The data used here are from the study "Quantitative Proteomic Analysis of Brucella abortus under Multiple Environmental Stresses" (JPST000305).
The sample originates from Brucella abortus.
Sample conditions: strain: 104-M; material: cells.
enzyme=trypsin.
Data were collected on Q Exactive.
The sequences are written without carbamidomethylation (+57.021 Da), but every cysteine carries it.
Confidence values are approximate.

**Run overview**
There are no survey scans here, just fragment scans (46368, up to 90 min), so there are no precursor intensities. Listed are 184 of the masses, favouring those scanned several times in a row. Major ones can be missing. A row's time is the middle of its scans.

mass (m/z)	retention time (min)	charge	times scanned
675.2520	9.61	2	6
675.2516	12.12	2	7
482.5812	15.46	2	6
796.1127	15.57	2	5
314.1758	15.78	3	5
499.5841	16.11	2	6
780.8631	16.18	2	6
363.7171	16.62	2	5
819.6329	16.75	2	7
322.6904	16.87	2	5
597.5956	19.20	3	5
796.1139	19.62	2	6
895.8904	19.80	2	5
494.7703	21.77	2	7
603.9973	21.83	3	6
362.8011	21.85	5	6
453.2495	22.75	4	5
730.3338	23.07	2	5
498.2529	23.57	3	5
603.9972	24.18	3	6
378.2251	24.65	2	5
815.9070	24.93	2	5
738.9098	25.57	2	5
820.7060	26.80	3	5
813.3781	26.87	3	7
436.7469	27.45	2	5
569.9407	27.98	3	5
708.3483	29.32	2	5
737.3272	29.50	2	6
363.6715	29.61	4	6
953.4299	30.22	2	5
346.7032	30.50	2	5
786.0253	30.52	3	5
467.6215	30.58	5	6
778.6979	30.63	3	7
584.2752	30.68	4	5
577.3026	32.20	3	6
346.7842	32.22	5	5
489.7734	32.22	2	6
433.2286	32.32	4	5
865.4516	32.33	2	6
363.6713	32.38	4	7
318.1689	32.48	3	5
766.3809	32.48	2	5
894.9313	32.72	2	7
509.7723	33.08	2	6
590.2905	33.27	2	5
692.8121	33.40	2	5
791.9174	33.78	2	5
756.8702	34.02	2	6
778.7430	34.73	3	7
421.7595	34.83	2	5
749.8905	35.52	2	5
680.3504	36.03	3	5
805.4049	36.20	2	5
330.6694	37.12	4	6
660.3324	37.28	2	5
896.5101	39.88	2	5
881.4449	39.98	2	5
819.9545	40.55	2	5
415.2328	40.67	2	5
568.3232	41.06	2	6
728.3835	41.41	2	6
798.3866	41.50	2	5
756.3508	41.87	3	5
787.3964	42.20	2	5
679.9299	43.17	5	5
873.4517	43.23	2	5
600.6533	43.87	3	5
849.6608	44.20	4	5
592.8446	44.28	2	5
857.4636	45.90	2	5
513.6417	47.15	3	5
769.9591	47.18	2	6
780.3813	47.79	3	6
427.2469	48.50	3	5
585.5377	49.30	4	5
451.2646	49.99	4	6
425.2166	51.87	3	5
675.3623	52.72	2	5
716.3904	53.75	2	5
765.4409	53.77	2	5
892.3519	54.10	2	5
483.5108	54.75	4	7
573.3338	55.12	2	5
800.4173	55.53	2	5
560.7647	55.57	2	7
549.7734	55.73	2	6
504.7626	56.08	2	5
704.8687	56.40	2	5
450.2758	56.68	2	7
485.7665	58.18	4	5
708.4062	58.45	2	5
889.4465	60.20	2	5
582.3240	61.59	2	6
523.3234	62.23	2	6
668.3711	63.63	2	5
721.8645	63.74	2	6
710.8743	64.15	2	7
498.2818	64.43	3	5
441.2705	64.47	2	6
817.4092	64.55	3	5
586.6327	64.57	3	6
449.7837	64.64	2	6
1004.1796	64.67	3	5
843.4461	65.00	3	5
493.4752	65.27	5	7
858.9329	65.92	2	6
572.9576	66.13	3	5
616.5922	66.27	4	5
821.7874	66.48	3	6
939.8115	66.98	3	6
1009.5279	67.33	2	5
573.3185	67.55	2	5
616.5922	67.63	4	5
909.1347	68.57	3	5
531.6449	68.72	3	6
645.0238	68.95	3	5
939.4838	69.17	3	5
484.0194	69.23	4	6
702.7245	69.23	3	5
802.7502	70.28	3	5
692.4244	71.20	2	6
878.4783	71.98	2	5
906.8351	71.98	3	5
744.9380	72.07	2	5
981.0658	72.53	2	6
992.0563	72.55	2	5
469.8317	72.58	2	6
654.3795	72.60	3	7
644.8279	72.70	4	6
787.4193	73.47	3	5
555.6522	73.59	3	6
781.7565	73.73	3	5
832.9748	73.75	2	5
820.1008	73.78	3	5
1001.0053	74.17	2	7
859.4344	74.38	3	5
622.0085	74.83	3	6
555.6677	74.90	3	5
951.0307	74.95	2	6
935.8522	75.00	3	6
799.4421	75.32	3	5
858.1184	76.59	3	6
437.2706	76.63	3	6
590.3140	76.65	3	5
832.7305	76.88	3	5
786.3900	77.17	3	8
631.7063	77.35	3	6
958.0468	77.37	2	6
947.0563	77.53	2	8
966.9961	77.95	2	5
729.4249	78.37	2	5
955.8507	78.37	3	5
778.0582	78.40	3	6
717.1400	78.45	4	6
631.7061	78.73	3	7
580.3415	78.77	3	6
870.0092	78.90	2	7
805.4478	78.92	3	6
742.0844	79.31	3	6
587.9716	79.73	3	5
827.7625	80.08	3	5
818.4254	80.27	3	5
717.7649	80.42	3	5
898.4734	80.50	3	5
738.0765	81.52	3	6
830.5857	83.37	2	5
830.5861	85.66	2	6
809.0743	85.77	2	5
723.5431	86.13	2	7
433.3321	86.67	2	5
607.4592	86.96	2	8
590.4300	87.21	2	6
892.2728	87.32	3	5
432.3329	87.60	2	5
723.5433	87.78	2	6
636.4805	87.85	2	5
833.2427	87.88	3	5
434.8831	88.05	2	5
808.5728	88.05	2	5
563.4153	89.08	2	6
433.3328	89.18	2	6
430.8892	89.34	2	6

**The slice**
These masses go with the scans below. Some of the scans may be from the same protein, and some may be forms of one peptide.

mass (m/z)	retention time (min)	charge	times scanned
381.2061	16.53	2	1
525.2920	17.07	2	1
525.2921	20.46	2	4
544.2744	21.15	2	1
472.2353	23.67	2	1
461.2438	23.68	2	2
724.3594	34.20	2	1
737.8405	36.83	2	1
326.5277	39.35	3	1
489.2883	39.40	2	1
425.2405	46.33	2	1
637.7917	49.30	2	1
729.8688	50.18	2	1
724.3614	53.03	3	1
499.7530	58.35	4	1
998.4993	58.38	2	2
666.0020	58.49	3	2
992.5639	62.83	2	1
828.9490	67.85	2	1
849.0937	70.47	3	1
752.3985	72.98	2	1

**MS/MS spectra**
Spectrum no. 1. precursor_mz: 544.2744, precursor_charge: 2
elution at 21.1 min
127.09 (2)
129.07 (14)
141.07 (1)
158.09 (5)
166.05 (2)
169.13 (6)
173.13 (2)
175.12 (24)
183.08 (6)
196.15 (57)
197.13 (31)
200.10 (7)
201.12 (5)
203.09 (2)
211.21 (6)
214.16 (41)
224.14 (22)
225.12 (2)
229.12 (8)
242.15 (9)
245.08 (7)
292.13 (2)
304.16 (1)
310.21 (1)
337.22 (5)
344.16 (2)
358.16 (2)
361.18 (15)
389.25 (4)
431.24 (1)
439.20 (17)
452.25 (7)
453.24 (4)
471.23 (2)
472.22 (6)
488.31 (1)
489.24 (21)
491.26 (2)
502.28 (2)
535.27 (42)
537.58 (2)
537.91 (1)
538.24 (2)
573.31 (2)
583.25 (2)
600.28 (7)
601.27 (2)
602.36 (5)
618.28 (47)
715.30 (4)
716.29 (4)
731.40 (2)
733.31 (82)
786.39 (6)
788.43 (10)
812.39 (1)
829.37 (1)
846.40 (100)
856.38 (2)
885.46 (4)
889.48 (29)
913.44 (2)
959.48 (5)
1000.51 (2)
Annotation:
m/z 846.40: y7
m/z 733.31: y6
m/z 618.28: y5
m/z 535.27: prec-H2O++
m/z 214.16: a2
m/z 224.14: b2-H2O
m/z 489.24: y4
m/z 361.18: y3
m/z 242.15: b2
m/z 229.12: ID internal
m/z 452.25: b4-H2O
m/z 600.28: y5-H2O
m/z 245.08: DE internal
m/z 472.22: y4-NH3
m/z 337.22: b3-H2O
m/z 201.12: ID-CO internal
m/z 959.48: y8
m/z 158.09: y1-NH3
m/z 453.24: b4-NH3
m/z 715.30: y6-H2O
m/z 716.29: y6-NH3
m/z 471.23: y4-H2O
m/z 344.16: y3-NH3
m/z 225.12: b2-NH3
m/z 358.16: IDE internal
m/z 304.16: y2
m/z 829.37: y7-NH3
Best candidate: QIIDEQGER (99%)

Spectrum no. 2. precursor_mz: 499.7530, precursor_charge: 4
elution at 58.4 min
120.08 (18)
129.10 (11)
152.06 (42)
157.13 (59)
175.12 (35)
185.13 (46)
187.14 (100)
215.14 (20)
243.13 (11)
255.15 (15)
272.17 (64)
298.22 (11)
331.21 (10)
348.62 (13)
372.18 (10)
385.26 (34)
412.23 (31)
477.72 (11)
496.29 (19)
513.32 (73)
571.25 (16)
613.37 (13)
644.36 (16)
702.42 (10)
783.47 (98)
Annotation:
m/z 513.32: y4
m/z 272.17: y2
m/z 157.13: a2
m/z 185.13: b2
m/z 175.12: y1
m/z 385.26: y3
m/z 215.14: LE-CO internal
m/z 496.29: y4-NH3
m/z 120.08: immonium F
m/z 644.36: y5
m/z 255.15: y2-NH3
m/z 298.22: b3
m/z 243.13: LE internal
m/z 372.18: LEE internal
Best candidate: ALLEEFKYDNEMQIPR (90%)

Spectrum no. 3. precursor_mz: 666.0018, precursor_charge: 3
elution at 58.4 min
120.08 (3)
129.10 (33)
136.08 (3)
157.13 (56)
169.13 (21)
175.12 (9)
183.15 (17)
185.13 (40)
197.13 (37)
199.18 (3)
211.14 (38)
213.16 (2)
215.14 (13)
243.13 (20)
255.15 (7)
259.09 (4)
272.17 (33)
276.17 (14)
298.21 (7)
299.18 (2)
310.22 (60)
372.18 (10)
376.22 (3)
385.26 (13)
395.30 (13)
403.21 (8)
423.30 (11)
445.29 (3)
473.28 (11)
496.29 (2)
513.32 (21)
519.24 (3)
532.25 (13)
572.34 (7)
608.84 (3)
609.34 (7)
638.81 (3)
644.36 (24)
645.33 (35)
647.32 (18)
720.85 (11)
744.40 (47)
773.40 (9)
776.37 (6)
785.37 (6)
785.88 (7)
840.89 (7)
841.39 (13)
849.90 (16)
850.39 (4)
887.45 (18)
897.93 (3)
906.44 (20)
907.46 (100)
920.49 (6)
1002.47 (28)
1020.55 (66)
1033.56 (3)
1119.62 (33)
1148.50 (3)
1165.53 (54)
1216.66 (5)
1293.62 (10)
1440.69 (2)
The same neutral mass as scan 2, at another charge and at about the same time. Recurring here: scan 2's b2, b3, y1, y2, y3, y4 and y5.
Annotation:
m/z 157.13: a2
m/z 1165.53: y9
m/z 185.13: b2
m/z 272.17: y2
m/z 1002.47: y8
m/z 644.36: y5
m/z 513.32: y4
m/z 906.44: y14++
m/z 243.13: LE internal
m/z 647.32: y10++
m/z 887.45: y7
m/z 849.90: y13++
m/z 276.17: FK internal
m/z 215.14: LE-CO internal
m/z 385.26: y3
m/z 841.39: y13-NH3++
m/z 720.85: y11++
m/z 372.18: LEE internal
m/z 1293.62: y10
m/z 773.40: y6
m/z 175.12: y1
m/z 785.88: y12++ isotope
m/z 840.89: y13-H2O++
m/z 255.15: y2-NH3
m/z 298.21: b3
m/z 776.37: y12-H2O++
m/z 785.37: y12++
m/z 259.09: EE internal
m/z 519.24: LEEF internal
m/z 1148.50: y9-NH3
m/z 120.08: immonium F
m/z 136.08: immonium Y
m/z 638.81: y10-NH3++
m/z 897.93: y14-NH3++
m/z 1440.69: y11
m/z 496.29: y4-NH3
Best candidate: ALLEEFKYDNEMQIPR (99%)
Likely also present: LPVIYVIENNR/2 at m/z 665.38, with b2 211.14, b3 310.22, y3 403.21, b4 423.30, y4 532.25, y5 645.33, y6 744.40, y7 907.46, y8 1020.55, y9 1119.62

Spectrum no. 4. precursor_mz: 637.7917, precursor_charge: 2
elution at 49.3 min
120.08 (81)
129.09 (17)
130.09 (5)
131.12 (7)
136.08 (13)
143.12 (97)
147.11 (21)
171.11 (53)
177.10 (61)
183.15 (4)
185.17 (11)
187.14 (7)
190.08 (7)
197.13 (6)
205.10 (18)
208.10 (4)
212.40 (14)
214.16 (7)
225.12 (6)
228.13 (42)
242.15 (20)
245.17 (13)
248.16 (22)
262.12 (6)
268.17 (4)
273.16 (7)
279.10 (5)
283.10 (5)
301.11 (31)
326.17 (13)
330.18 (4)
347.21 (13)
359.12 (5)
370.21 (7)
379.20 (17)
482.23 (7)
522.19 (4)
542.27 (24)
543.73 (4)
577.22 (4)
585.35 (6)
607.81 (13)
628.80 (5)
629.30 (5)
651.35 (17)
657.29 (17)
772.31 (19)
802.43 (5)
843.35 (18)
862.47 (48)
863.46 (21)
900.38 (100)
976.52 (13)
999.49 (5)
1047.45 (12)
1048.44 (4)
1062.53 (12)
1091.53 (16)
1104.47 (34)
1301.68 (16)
Annotation: no assignments
Best candidate: unknown

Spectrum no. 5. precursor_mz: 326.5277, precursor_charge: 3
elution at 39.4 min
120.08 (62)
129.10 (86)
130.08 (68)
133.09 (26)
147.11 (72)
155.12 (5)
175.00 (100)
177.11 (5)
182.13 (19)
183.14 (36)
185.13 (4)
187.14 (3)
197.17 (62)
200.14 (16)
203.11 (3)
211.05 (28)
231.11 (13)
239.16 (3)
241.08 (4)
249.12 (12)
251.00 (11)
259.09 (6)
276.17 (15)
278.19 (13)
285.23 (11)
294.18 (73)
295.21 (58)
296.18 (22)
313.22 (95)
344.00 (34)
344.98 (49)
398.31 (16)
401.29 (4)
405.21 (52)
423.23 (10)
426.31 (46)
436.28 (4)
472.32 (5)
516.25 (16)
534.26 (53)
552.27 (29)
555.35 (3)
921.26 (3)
Annotation:
m/z 313.22: b3
m/z 129.10: y1-H2O
m/z 294.18: y2
m/z 147.11: y1
m/z 130.08: y1-NH3
m/z 120.08: immonium F
m/z 295.21: b3-H2O
m/z 534.26: y4-H2O
m/z 405.21: y3-H2O
m/z 426.31: b4
m/z 552.27: y4
m/z 182.13: b2-H2O
m/z 200.14: b2
m/z 398.31: a4
m/z 276.17: y2-H2O
m/z 285.23: a3
m/z 423.23: y3
m/z 259.09: EE internal
m/z 241.08: EE-H2O internal
m/z 185.13: AL internal
m/z 555.35: b5
m/z 203.11: y3-H2O++
Best candidate: KALLEEFK (99%)

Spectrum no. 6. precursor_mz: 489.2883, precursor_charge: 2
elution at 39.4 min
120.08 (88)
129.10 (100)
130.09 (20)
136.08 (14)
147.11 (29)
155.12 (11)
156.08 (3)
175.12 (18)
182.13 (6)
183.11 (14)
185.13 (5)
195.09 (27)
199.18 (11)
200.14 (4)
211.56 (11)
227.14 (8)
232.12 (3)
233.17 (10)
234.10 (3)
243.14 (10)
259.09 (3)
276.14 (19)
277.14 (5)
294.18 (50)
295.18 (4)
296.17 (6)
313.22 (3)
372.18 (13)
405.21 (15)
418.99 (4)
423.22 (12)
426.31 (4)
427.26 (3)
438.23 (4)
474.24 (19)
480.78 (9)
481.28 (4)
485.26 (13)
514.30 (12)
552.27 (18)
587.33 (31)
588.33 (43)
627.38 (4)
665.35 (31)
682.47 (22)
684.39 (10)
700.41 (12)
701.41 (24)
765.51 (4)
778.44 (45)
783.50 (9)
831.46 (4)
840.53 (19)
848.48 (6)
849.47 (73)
The same neutral mass as scan 5, at another charge and at about the same time. Recurring here: scan 5's b2, b3, b4, y1, y2, y3 and y4.
Annotation:
m/z 129.10: y1-H2O
m/z 120.08: immonium F
m/z 849.47: y7
m/z 294.18: y2
m/z 778.44: y6
m/z 665.35: y5
m/z 147.11: y1
m/z 130.09: y1-NH3
m/z 552.27: y4
m/z 405.21: y3-H2O
m/z 183.11: b2-NH3
m/z 372.18: LEE internal
m/z 423.22: y3
m/z 243.14: LE internal
m/z 684.39: b6
m/z 480.78: prec-NH3++
m/z 182.13: b2-H2O
m/z 185.13: AL internal
m/z 200.14: b2
m/z 426.31: b4
m/z 831.46: b7
m/z 427.26: ALLE internal
m/z 313.22: b3
m/z 259.09: EE internal
Best candidate: KALLEEFK (99%)

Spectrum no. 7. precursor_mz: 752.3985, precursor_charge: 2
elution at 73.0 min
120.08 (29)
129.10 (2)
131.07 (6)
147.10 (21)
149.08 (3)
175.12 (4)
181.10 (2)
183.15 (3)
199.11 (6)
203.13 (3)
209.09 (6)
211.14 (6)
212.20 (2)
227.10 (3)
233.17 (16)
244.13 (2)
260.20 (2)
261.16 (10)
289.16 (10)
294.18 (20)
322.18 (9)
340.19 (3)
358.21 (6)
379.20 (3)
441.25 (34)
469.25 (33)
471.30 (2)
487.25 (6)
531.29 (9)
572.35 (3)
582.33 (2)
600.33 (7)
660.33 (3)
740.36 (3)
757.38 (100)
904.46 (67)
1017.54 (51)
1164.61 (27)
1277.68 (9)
Annotation:
m/z 757.38: y6
m/z 904.46: y7
m/z 1017.54: y8
m/z 469.25: b4-H2O
m/z 120.08: immonium F
m/z 1164.61: y9
m/z 233.17: LF-CO internal
m/z 289.16: y2
m/z 261.16: LF internal
m/z 1277.68: y10
m/z 322.18: b3-H2O
m/z 531.29: y4
m/z 487.25: b4
m/z 358.21: PLF internal
m/z 209.09: b2-H2O
m/z 211.14: PL internal
m/z 199.11: a2
m/z 175.12: y1
m/z 379.20: y6++
m/z 740.36: y6-NH3
m/z 340.19: b3
m/z 227.10: b2
m/z 183.15: PL-CO internal
m/z 660.33: y5
m/z 582.33: b5-H2O
Best candidate: EPLFLFPELENR (99%)

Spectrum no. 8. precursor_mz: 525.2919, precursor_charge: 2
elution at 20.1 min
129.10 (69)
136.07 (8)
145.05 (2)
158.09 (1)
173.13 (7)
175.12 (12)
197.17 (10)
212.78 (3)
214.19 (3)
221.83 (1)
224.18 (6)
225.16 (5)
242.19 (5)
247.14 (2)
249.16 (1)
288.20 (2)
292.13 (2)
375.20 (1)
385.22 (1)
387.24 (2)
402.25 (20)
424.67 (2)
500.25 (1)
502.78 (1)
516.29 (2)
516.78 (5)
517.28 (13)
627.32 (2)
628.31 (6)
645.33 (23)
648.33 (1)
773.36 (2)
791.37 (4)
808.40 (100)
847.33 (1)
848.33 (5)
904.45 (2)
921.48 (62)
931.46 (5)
Annotation:
m/z 808.40: y6
m/z 921.48: y7
m/z 645.33: y5
m/z 402.25: y3
m/z 517.28: y4
m/z 175.12: y1
m/z 136.07: immonium Y
m/z 224.18: b2-H2O
m/z 628.31: y5-NH3
m/z 242.19: b2
m/z 225.16: b2-NH3
m/z 516.78: prec-NH3++
m/z 791.37: y6-NH3
m/z 214.19: a2
m/z 904.45: y7-NH3
m/z 387.24: b3-H2O
m/z 516.29: prec-H2O++
m/z 288.20: y2
m/z 627.32: y5-H2O
m/z 292.13: YQ internal
m/z 500.25: y4-NH3
m/z 385.22: y3-NH3
m/z 158.09: y1-NH3
Best candidate: KLYQDNIR (99%)

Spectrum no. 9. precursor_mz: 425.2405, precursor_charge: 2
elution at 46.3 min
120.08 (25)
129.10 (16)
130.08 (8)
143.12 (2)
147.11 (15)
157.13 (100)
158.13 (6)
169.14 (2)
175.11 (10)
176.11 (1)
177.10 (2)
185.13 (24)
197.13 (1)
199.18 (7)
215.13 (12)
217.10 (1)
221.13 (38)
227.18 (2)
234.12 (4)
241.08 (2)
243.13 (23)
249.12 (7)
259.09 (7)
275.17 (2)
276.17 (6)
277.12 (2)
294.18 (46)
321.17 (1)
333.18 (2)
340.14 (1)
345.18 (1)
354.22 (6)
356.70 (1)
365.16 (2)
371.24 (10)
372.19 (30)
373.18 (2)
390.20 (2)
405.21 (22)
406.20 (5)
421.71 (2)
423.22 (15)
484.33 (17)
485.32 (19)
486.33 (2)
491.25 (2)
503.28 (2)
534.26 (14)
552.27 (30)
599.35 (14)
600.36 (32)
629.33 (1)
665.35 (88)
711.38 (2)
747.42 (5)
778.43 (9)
Compared with scan 5, this peptide measures about 128.09 Da lighter. Recurring here: scan 5's y1, y2, y3 and y4. Moved by the same mass: scan 5's b3 to 185.13 (b2 here).
Annotation:
m/z 157.13: a2
m/z 665.35: y5
m/z 294.18: y2
m/z 552.27: y4
m/z 120.08: immonium F
m/z 185.13: b2
m/z 405.21: y3-H2O
m/z 129.10: y1-H2O
m/z 423.22: y3
m/z 147.11: y1
m/z 534.26: y4-H2O
m/z 778.43: y6
m/z 249.12: EF-CO internal
m/z 199.18: LL-CO internal
m/z 259.09: EE internal
m/z 276.17: y2-H2O
m/z 406.20: y3-NH3
m/z 227.18: LL internal
m/z 333.18: y5++
m/z 241.08: EE-H2O internal
m/z 277.12: EF internal
Best candidate: ALLEEFK (99%)
Likely also present: NFGIMAHIDAGK/3 at m/z 425.22, with y3 275.17, y4 390.20, y5 503.28, y7 711.38

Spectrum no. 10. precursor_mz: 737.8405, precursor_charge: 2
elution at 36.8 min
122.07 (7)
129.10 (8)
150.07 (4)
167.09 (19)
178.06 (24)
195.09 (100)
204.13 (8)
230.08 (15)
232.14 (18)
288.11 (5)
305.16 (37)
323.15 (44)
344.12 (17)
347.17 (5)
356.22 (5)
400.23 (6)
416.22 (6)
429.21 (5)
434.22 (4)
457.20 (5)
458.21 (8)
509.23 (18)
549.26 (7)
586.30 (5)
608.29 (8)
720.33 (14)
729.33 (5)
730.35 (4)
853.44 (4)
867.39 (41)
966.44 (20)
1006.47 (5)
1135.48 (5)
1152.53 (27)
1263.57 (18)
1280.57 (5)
Annotation:
m/z 195.09: b2
m/z 323.15: b3
m/z 867.39: y8
m/z 1152.53: y10
m/z 966.44: y9
m/z 167.09: a2
m/z 509.23: b4
m/z 1263.57: y11-NH3
m/z 129.10: y1-H2O
m/z 608.29: b5
m/z 204.13: y2
m/z 549.26: y5
m/z 416.22: y4-H2O
m/z 1280.57: y11
m/z 729.33: prec-NH3++
m/z 434.22: y4
Best candidate: GHQWVGNFDETGK (99%)

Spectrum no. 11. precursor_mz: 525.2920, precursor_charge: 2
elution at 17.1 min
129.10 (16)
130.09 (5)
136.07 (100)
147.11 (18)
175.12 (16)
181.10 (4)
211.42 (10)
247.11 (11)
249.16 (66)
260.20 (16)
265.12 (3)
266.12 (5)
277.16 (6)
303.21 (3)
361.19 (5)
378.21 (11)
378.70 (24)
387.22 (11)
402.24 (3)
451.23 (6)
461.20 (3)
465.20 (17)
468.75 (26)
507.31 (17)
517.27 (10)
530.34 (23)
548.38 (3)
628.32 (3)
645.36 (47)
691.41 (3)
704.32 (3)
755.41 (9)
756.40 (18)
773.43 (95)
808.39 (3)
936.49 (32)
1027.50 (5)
Annotation:
m/z 136.07: immonium Y
m/z 773.43: y6
m/z 249.16: a2
m/z 645.36: y5
m/z 936.49: y7
m/z 468.75: y7++
m/z 378.70: y6-NH3++
m/z 530.34: y4
m/z 756.40: y6-NH3
m/z 147.11: y1
m/z 129.10: y1-H2O
m/z 387.22: y6++
m/z 378.21: y6-H2O++
m/z 755.41: y6-H2O
m/z 277.16: b2
m/z 130.09: y1-NH3
m/z 303.21: y2
Best candidate: LYQDNIRK (99%)

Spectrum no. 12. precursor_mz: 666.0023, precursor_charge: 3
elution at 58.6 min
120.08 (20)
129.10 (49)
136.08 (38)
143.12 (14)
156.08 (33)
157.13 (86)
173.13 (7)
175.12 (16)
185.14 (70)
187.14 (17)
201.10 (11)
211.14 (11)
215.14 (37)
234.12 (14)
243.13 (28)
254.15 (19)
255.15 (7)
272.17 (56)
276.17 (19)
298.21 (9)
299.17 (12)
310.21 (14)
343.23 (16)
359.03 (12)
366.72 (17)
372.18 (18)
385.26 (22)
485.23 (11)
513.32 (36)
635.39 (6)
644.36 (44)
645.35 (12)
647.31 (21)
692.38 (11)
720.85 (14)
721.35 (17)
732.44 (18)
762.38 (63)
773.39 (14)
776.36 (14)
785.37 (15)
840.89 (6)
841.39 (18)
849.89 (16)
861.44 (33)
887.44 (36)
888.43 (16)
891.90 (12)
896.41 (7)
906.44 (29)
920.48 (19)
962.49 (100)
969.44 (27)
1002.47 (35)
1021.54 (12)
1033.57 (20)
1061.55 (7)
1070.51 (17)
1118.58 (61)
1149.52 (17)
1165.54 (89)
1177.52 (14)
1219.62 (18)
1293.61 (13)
Same precursor as scan 3 and at about the same time. Shared peaks include that scan's y8, y9, y10, y10++, y11++, y12++, y13++ and y14++.
Annotation:
m/z 1165.54: y9
m/z 157.13: a2
m/z 272.17: y2
m/z 644.36: y5
m/z 136.08: immonium Y
m/z 887.44: y7
m/z 513.32: y4
m/z 1002.47: y8
m/z 906.44: y14++
m/z 243.13: LE internal
m/z 385.26: y3
m/z 647.31: y10++
m/z 120.08: immonium F
m/z 276.17: FK internal
m/z 372.18: LEE internal
m/z 841.39: y13-NH3++
m/z 721.35: y11++ isotope
m/z 849.89: y13++
m/z 175.12: y1
m/z 785.37: y12++
m/z 773.39: y6
m/z 776.36: y12-H2O++
m/z 720.85: y11++
m/z 1293.61: y10
m/z 211.14: IP internal
m/z 298.21: b3
m/z 255.15: y2-NH3
m/z 840.89: y13-H2O++
Best candidate: ALLEEFKYDNEMQIPR (99%)
Likely also present: ITGVTVGCWLAR/2 at m/z 666.86, with b2 215.14, y6 762.38, y7 861.44, y8 962.49, y9 1061.55, y10 1118.58, y11 1219.62

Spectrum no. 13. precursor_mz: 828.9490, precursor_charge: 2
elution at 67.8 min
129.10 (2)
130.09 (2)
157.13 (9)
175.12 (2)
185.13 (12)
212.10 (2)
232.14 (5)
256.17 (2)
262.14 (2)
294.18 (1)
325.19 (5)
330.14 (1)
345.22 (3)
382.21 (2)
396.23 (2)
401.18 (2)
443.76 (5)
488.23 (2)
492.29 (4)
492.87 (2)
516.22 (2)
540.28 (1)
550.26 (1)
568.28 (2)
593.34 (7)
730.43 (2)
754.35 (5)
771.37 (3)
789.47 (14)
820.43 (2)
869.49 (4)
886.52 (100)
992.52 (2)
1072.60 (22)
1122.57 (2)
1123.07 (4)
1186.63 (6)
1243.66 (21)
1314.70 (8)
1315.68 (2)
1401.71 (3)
Annotation:
m/z 886.52: y8
m/z 1072.60: y9
m/z 1243.66: y11
m/z 789.47: y7
m/z 185.13: b2
m/z 157.13: a2
m/z 1314.70: y12
m/z 593.34: y5
m/z 1186.63: y10
m/z 754.35: b8-NH3
m/z 325.19: b4-H2O
m/z 232.14: y2
m/z 443.76: y8++
m/z 492.29: y4
m/z 869.49: y8-NH3
m/z 1401.71: y13
m/z 771.37: b8
m/z 345.22: y3
m/z 820.43: prec-NH3++
m/z 256.17: b3
m/z 175.12: y1
m/z 568.28: b7-NH3
m/z 396.23: b5-H2O
m/z 330.14: SAGN internal
m/z 294.18: PPV internal
Best candidate: ALASAGNWPPVTFLGR (99%)

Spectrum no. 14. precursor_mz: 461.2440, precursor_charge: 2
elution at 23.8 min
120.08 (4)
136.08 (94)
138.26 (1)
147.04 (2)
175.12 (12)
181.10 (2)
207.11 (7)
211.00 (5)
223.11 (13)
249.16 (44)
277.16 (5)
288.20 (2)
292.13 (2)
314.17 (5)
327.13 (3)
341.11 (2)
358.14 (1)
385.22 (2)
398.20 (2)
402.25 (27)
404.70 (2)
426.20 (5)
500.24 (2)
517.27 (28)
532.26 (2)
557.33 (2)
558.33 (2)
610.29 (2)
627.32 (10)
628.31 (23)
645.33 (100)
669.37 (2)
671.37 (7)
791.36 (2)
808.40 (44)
Compared with scan 8, this peptide measures about 128.10 Da lighter. Shared peaks include scan 8's y1, y2, y3, y4, y5 and y6.
Annotation:
m/z 645.33: y5
m/z 136.08: immonium Y
m/z 249.16: a2
m/z 808.40: y6
m/z 517.27: y4
m/z 402.25: y3
m/z 628.31: y5-NH3
m/z 175.12: y1
m/z 627.32: y5-H2O
m/z 314.17: y5-H2O++
m/z 277.16: b2
m/z 404.70: y6++
m/z 385.22: y3-NH3
m/z 500.24: y4-NH3
m/z 292.13: YQ internal
m/z 288.20: y2
m/z 358.14: QDN internal
Best candidate: LYQDNIR (99%)

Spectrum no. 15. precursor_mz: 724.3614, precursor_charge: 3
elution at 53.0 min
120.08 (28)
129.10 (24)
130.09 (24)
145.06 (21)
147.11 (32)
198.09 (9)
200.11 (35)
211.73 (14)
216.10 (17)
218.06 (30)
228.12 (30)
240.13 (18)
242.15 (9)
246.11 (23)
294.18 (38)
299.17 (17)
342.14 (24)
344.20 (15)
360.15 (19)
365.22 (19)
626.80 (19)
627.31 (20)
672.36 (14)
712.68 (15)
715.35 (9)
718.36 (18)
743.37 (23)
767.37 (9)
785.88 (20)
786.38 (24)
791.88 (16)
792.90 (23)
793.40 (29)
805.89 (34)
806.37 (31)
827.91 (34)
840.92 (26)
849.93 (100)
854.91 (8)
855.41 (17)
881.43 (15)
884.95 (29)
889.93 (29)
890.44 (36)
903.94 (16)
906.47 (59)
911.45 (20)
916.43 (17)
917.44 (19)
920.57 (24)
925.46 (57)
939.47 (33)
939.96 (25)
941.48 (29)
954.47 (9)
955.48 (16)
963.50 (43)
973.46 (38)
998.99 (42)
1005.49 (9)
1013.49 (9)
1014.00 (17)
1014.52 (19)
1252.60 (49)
Annotation:
m/z 793.40: y15++
m/z 718.36: prec-H2O+++
m/z 954.47: b10
Best candidate: NPSTGEVVGLMPLASEADLDR (35%); NPSTGEVVGLMLPASEADLDR (5%); none of these (60%)
Two adjacent residues could be the other way round.

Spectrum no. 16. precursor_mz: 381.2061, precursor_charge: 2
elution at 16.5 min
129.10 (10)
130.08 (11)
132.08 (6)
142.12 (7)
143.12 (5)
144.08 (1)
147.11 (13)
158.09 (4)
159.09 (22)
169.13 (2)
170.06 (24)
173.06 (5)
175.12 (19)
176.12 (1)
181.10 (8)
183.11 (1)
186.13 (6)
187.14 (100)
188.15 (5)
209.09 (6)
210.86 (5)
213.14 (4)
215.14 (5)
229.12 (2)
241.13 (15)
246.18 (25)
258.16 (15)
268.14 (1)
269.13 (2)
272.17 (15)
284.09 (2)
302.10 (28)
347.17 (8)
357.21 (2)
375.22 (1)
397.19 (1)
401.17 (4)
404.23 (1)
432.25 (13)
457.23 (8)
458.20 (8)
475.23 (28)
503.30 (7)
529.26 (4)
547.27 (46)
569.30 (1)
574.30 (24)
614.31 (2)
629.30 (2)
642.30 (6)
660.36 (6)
Annotation:
m/z 547.27: y5
m/z 302.10: DGE internal
m/z 246.18: y2
m/z 432.25: y4
m/z 147.11: y1
m/z 129.10: y1-H2O
m/z 660.36: y6
m/z 215.14: b2
m/z 401.17: DGEV internal
m/z 529.26: y5-H2O
m/z 357.21: y3-H2O
m/z 284.09: DGE-H2O internal
m/z 375.22: y3
Best candidate: TIDGEVK (99%)

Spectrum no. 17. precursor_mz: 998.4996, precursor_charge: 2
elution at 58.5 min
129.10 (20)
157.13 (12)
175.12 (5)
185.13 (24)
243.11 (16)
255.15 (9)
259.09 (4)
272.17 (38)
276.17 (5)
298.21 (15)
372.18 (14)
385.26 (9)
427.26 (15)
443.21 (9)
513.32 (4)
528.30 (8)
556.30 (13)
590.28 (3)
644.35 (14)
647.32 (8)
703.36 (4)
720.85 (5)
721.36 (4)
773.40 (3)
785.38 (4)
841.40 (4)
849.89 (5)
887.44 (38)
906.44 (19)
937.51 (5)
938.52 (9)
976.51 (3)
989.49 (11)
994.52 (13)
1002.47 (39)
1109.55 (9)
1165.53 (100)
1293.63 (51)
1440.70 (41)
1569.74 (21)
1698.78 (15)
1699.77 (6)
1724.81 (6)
The same neutral mass as scan 12, at another charge and at about the same time. Recurring here: that scan's y8, y9, y10, y10++, y11++, y12++, y13++ and y14++.
Annotation:
m/z 1165.53: y9
m/z 1293.63: y10
m/z 1440.70: y11
m/z 1002.47: y8
m/z 887.44: y7
m/z 272.17: y2
m/z 185.13: b2
m/z 1569.74: y12
m/z 906.44: y14++
m/z 427.26: b4
m/z 1698.78: y13
m/z 298.21: b3
m/z 644.35: y5
m/z 372.18: LEE internal
m/z 556.30: b5
m/z 994.52: b8
m/z 157.13: a2
m/z 989.49: prec-H2O++
m/z 385.26: y3
m/z 1109.55: b9
m/z 255.15: y2-NH3
m/z 647.32: y10++
m/z 528.30: a5
m/z 1724.81: b14
m/z 720.85: y11++
m/z 849.89: y13++
m/z 276.17: FK internal
m/z 175.12: y1
m/z 259.09: EE internal
m/z 703.36: b6
m/z 513.32: y4
m/z 785.38: y12++
m/z 773.40: y6
m/z 976.51: b8-H2O
Best candidate: ALLEEFKYDNEMQIPR (99%)

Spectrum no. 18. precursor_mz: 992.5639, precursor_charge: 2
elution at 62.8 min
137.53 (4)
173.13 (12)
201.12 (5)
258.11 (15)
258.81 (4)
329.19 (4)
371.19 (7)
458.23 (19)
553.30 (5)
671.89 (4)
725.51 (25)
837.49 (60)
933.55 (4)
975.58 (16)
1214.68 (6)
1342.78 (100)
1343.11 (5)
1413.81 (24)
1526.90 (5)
Annotation:
m/z 1342.78: y11
m/z 725.51: y6
m/z 1413.81: y12
m/z 458.23: b4
m/z 258.11: QE internal
m/z 173.13: a2
m/z 371.19: QEL internal
m/z 553.30: b5-H2O
m/z 201.12: b2
m/z 1526.90: y13
m/z 329.19: b3
m/z 671.89: y11++
Best candidate: TVQELAPYELDVRPLLK (90%)

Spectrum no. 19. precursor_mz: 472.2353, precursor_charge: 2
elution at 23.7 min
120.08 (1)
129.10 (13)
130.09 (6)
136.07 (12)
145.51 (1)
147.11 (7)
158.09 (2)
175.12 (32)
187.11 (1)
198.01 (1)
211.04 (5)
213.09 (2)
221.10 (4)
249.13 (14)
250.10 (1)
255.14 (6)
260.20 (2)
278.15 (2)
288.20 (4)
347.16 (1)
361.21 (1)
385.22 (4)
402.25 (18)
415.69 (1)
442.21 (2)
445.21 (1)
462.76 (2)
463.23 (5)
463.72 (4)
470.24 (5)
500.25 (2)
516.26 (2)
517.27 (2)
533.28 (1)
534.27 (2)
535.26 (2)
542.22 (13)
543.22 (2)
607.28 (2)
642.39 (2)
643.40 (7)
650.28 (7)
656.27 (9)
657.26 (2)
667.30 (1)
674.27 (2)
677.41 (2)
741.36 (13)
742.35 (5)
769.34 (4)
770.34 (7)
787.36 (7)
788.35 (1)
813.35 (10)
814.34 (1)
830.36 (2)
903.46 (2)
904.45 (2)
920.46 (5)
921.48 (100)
Compared with scan 14, the neutral mass is about 21.98 Da heavier. Shared peaks include scan 14's y1, y2 and y3. Moved by the same mass, divided by the ion's charge: that scan's y5 to 667.30, y6++ to 415.69.
Annotation:
m/z 175.12: y1
m/z 402.25: y3
m/z 542.22: b4
m/z 741.36: a6
m/z 136.07: immonium Y
m/z 813.35: y6-NH3
m/z 656.27: b5
m/z 650.28: y5-NH3
m/z 463.23: prec-H2O++
m/z 385.22: y3-NH3
m/z 463.72: prec-NH3++
m/z 769.34: b6
m/z 288.20: y2
m/z 158.09: y1-NH3
m/z 667.30: y5
m/z 415.69: y6++
Best candidate: LYQDNIR plus a sodium ion in place of a proton (+21.982 Da), site not determined (90%)

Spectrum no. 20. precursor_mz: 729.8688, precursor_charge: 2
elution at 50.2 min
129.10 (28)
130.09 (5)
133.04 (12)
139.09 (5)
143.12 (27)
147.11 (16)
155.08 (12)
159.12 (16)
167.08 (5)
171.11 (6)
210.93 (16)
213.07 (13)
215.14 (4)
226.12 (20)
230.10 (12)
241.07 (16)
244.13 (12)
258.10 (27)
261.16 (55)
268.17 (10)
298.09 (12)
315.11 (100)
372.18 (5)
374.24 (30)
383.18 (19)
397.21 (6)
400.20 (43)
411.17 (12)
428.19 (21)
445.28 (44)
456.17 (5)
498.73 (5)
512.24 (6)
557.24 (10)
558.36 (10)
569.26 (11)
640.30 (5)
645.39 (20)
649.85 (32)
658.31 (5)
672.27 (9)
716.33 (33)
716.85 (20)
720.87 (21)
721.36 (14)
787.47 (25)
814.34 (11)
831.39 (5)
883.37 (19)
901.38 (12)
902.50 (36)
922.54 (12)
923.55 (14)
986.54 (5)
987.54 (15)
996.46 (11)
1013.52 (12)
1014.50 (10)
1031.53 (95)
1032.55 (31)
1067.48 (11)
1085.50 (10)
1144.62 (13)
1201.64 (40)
Annotation:
m/z 315.11: b3
m/z 1031.53: y10
m/z 261.16: y2
m/z 445.28: y4
m/z 400.20: a4
m/z 1201.64: y12
m/z 902.50: y9
m/z 649.85: y13++
m/z 374.24: y3
m/z 129.10: y1-H2O
m/z 143.12: GI-CO internal
m/z 787.47: y8
m/z 428.19: b4
m/z 720.87: prec-H2O++
m/z 645.39: y6
m/z 883.37: b9-H2O
m/z 147.11: y1
m/z 721.36: prec-NH3++
m/z 1144.62: y11
m/z 230.10: a2
m/z 244.13: y2-NH3
m/z 1013.52: y10-H2O
m/z 901.38: b9
m/z 155.08: PG internal
m/z 133.04: a1
m/z 1067.48: b11-H2O
m/z 996.46: b10-H2O
m/z 814.34: b8
m/z 268.17: PGI internal
m/z 1085.50: b11
m/z 558.36: y5
m/z 1014.50: y10-NH3
m/z 557.24: b5
m/z 672.27: b6
m/z 512.24: PGIED internal
m/z 397.21: PGIE internal
m/z 171.11: GI internal
m/z 130.09: y1-NH3
Best candidate: CPGIEDAASIALNK (99%)

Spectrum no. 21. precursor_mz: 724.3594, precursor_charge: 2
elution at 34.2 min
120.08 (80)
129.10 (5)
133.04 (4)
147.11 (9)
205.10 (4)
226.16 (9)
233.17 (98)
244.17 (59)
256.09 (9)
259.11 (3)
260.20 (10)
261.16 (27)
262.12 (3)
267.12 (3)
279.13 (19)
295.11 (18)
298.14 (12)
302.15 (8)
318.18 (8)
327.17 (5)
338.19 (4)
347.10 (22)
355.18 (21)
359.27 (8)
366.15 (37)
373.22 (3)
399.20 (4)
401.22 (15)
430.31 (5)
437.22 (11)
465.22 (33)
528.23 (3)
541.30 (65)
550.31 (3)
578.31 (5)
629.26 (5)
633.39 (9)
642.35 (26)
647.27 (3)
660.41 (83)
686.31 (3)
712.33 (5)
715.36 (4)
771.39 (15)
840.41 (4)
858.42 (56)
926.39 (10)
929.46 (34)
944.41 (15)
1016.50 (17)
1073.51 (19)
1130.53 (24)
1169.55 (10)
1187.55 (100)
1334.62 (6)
Annotation:
m/z 1187.55: y13
m/z 233.17: a2
m/z 120.08: immonium F
m/z 541.30: y5
m/z 244.17: y2
m/z 858.42: y8
m/z 929.46: y9
m/z 261.16: b2
m/z 642.35: y6
m/z 1130.53: y12
m/z 1073.51: y11
m/z 1016.50: y10
m/z 771.39: y7
m/z 298.14: PAE internal
m/z 1169.55: y13-H2O
m/z 226.16: y2-H2O
m/z 147.11: y1
m/z 318.18: b3
m/z 1334.62: y14
m/z 129.10: y1-H2O
m/z 715.36: prec-H2O++
m/z 840.41: y8-H2O
m/z 205.10: FG internal
m/z 259.11: GGGS internal
m/z 262.12: FGG internal
Best candidate: LFGGGSASETPAEPK (99%)

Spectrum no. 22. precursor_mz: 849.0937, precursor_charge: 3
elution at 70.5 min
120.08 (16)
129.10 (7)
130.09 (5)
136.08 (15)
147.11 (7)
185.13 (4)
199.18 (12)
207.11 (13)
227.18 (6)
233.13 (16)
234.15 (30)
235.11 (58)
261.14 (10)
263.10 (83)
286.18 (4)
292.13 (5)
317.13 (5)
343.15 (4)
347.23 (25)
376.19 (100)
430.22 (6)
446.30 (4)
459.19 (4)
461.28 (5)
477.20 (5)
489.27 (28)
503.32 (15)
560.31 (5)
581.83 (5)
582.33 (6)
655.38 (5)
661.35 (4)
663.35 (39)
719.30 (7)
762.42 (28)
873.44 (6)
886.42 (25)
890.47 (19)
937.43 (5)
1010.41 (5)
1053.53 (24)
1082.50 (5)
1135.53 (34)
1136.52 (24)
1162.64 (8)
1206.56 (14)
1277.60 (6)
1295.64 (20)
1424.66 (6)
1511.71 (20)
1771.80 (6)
Annotation:
m/z 376.19: b3
m/z 263.10: b2
m/z 235.11: a2
m/z 663.35: y6
m/z 234.15: y2
m/z 489.27: b4
m/z 762.42: y7
m/z 347.23: y3
m/z 886.42: y16++
m/z 1053.53: y9
m/z 1295.64: y12
m/z 1511.71: y14
m/z 890.47: y8
m/z 120.08: immonium F
m/z 136.08: immonium Y
m/z 503.32: y5
m/z 199.18: LI-CO internal
m/z 147.11: y1
m/z 129.10: y1-H2O
m/z 1424.66: y13
m/z 227.18: LI internal
m/z 873.44: y8-NH3
m/z 1771.80: y16
m/z 292.13: QY internal
m/z 477.20: PYSE internal
m/z 317.13: VCG internal
m/z 130.09: y1-NH3
m/z 655.38: b6-H2O
m/z 286.18: IAT internal
m/z 185.13: IA internal
m/z 446.30: y4
Best candidate: DFLIIATPYSEGGQYQVCGVISK (99%)

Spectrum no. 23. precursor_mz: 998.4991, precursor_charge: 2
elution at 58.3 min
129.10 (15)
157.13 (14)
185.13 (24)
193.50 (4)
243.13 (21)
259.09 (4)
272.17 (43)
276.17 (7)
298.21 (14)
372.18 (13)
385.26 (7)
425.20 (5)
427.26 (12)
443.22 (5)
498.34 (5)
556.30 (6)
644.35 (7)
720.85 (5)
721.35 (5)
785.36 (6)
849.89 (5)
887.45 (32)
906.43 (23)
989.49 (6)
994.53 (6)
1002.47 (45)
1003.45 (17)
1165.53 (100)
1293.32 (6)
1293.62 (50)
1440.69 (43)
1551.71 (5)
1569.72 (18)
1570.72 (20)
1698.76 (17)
Same neutral mass as scan 3, in a different charge state and at about the same time. Recurring here: scan 3's y7, y8, y9, y10, y11, y11++, y13++ and y14++.
Annotation:
m/z 1165.53: y9
m/z 1293.62: y10
m/z 1002.47: y8
m/z 272.17: y2
m/z 1440.69: y11
m/z 887.45: y7
m/z 185.13: b2
m/z 906.43: y14++
m/z 243.13: LE internal
m/z 298.21: b3
m/z 157.13: a2
m/z 372.18: LEE internal
m/z 427.26: b4
m/z 385.26: y3
m/z 644.35: y5
m/z 276.17: FK internal
m/z 989.49: prec-H2O++
m/z 556.30: b5
m/z 994.53: b8
m/z 849.89: y13++
m/z 721.35: y11++ isotope
m/z 720.85: y11++
m/z 259.09: EE internal
Best candidate: ALLEEFKYDNEMQIPR (99%)

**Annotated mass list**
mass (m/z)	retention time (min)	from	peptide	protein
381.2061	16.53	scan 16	TIDGEVK	Transcriptional activator HlyU (Q57C33)
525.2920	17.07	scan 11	LYQDNIRK	rplE
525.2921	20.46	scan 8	KLYQDNIR	rplE
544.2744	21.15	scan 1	QIIDEQGER	Transcriptional activator HlyU (Q57C33)
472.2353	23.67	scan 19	LYQDNIR plus a sodium ion in place of a proton (+21.982 Da), site not determined	rplE
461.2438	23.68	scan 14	LYQDNIR	rplE
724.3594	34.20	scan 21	LFGGGSASETPAEPK	Transcriptional activator HlyU (Q57C33)
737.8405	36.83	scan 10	GHQWVGNFDETGK	DUF2249 domain-containing protein (Q576X3)
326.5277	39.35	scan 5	KALLEEFK	rplE
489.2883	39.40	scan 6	KALLEEFK	rplE
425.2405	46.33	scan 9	ALLEEFK	rplE
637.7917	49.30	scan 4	no label	-
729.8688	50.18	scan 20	CPGIEDAASIALNK	Transcriptional activator HlyU (Q57C33)
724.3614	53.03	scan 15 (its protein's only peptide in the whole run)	NPSTGEVVGLMPLASEADLDR (only a guess)	Aldehyde dehydrogenase family protein (Q576G9), if the peptide is right (rests on one peptide)
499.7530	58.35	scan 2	ALLEEFKYDNEMQIPR	rplE
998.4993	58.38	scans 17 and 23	ALLEEFKYDNEMQIPR	rplE
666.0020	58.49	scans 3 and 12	ALLEEFKYDNEMQIPR	rplE
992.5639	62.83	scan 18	TVQELAPYELDVRPLLK	DUF2249 domain-containing protein (Q576X3)
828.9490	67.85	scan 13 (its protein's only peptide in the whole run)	ALASAGNWPPVTFLGR	Branched-chain amino acid ABC transporter, permease protein (Q57A56) (rests on one peptide)
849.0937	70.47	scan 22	DFLIIATPYSEGGQYQVCGVISK	Transcriptional activator HlyU (Q57C33)
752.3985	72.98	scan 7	EPLFLFPELENR	DUF2249 domain-containing protein (Q576X3)

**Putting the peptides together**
- Scans 1, 16, 20, 21 and 22: 5 peptides of Transcriptional activator HlyU (BruAb1_1473, Q57C33). These scans cover residues 7-21, 30-59, 69-82 and 85-93 of its 96 residues.
- Scans 2, 3, 5, 6, 8, 9, 11, 12, 14, 17, 19 and 23: 6 peptides of Large ribosomal subunit protein uL5 (rplE, Q57CS0). These scans cover residues 12-36 of its 185 residues.
- Scans 7, 10 and 18: 3 peptides of DUF2249 domain-containing protein (BruAb2_0925, Q576X3). These scans cover residues 2-18 and 139-163 of its 175 residues.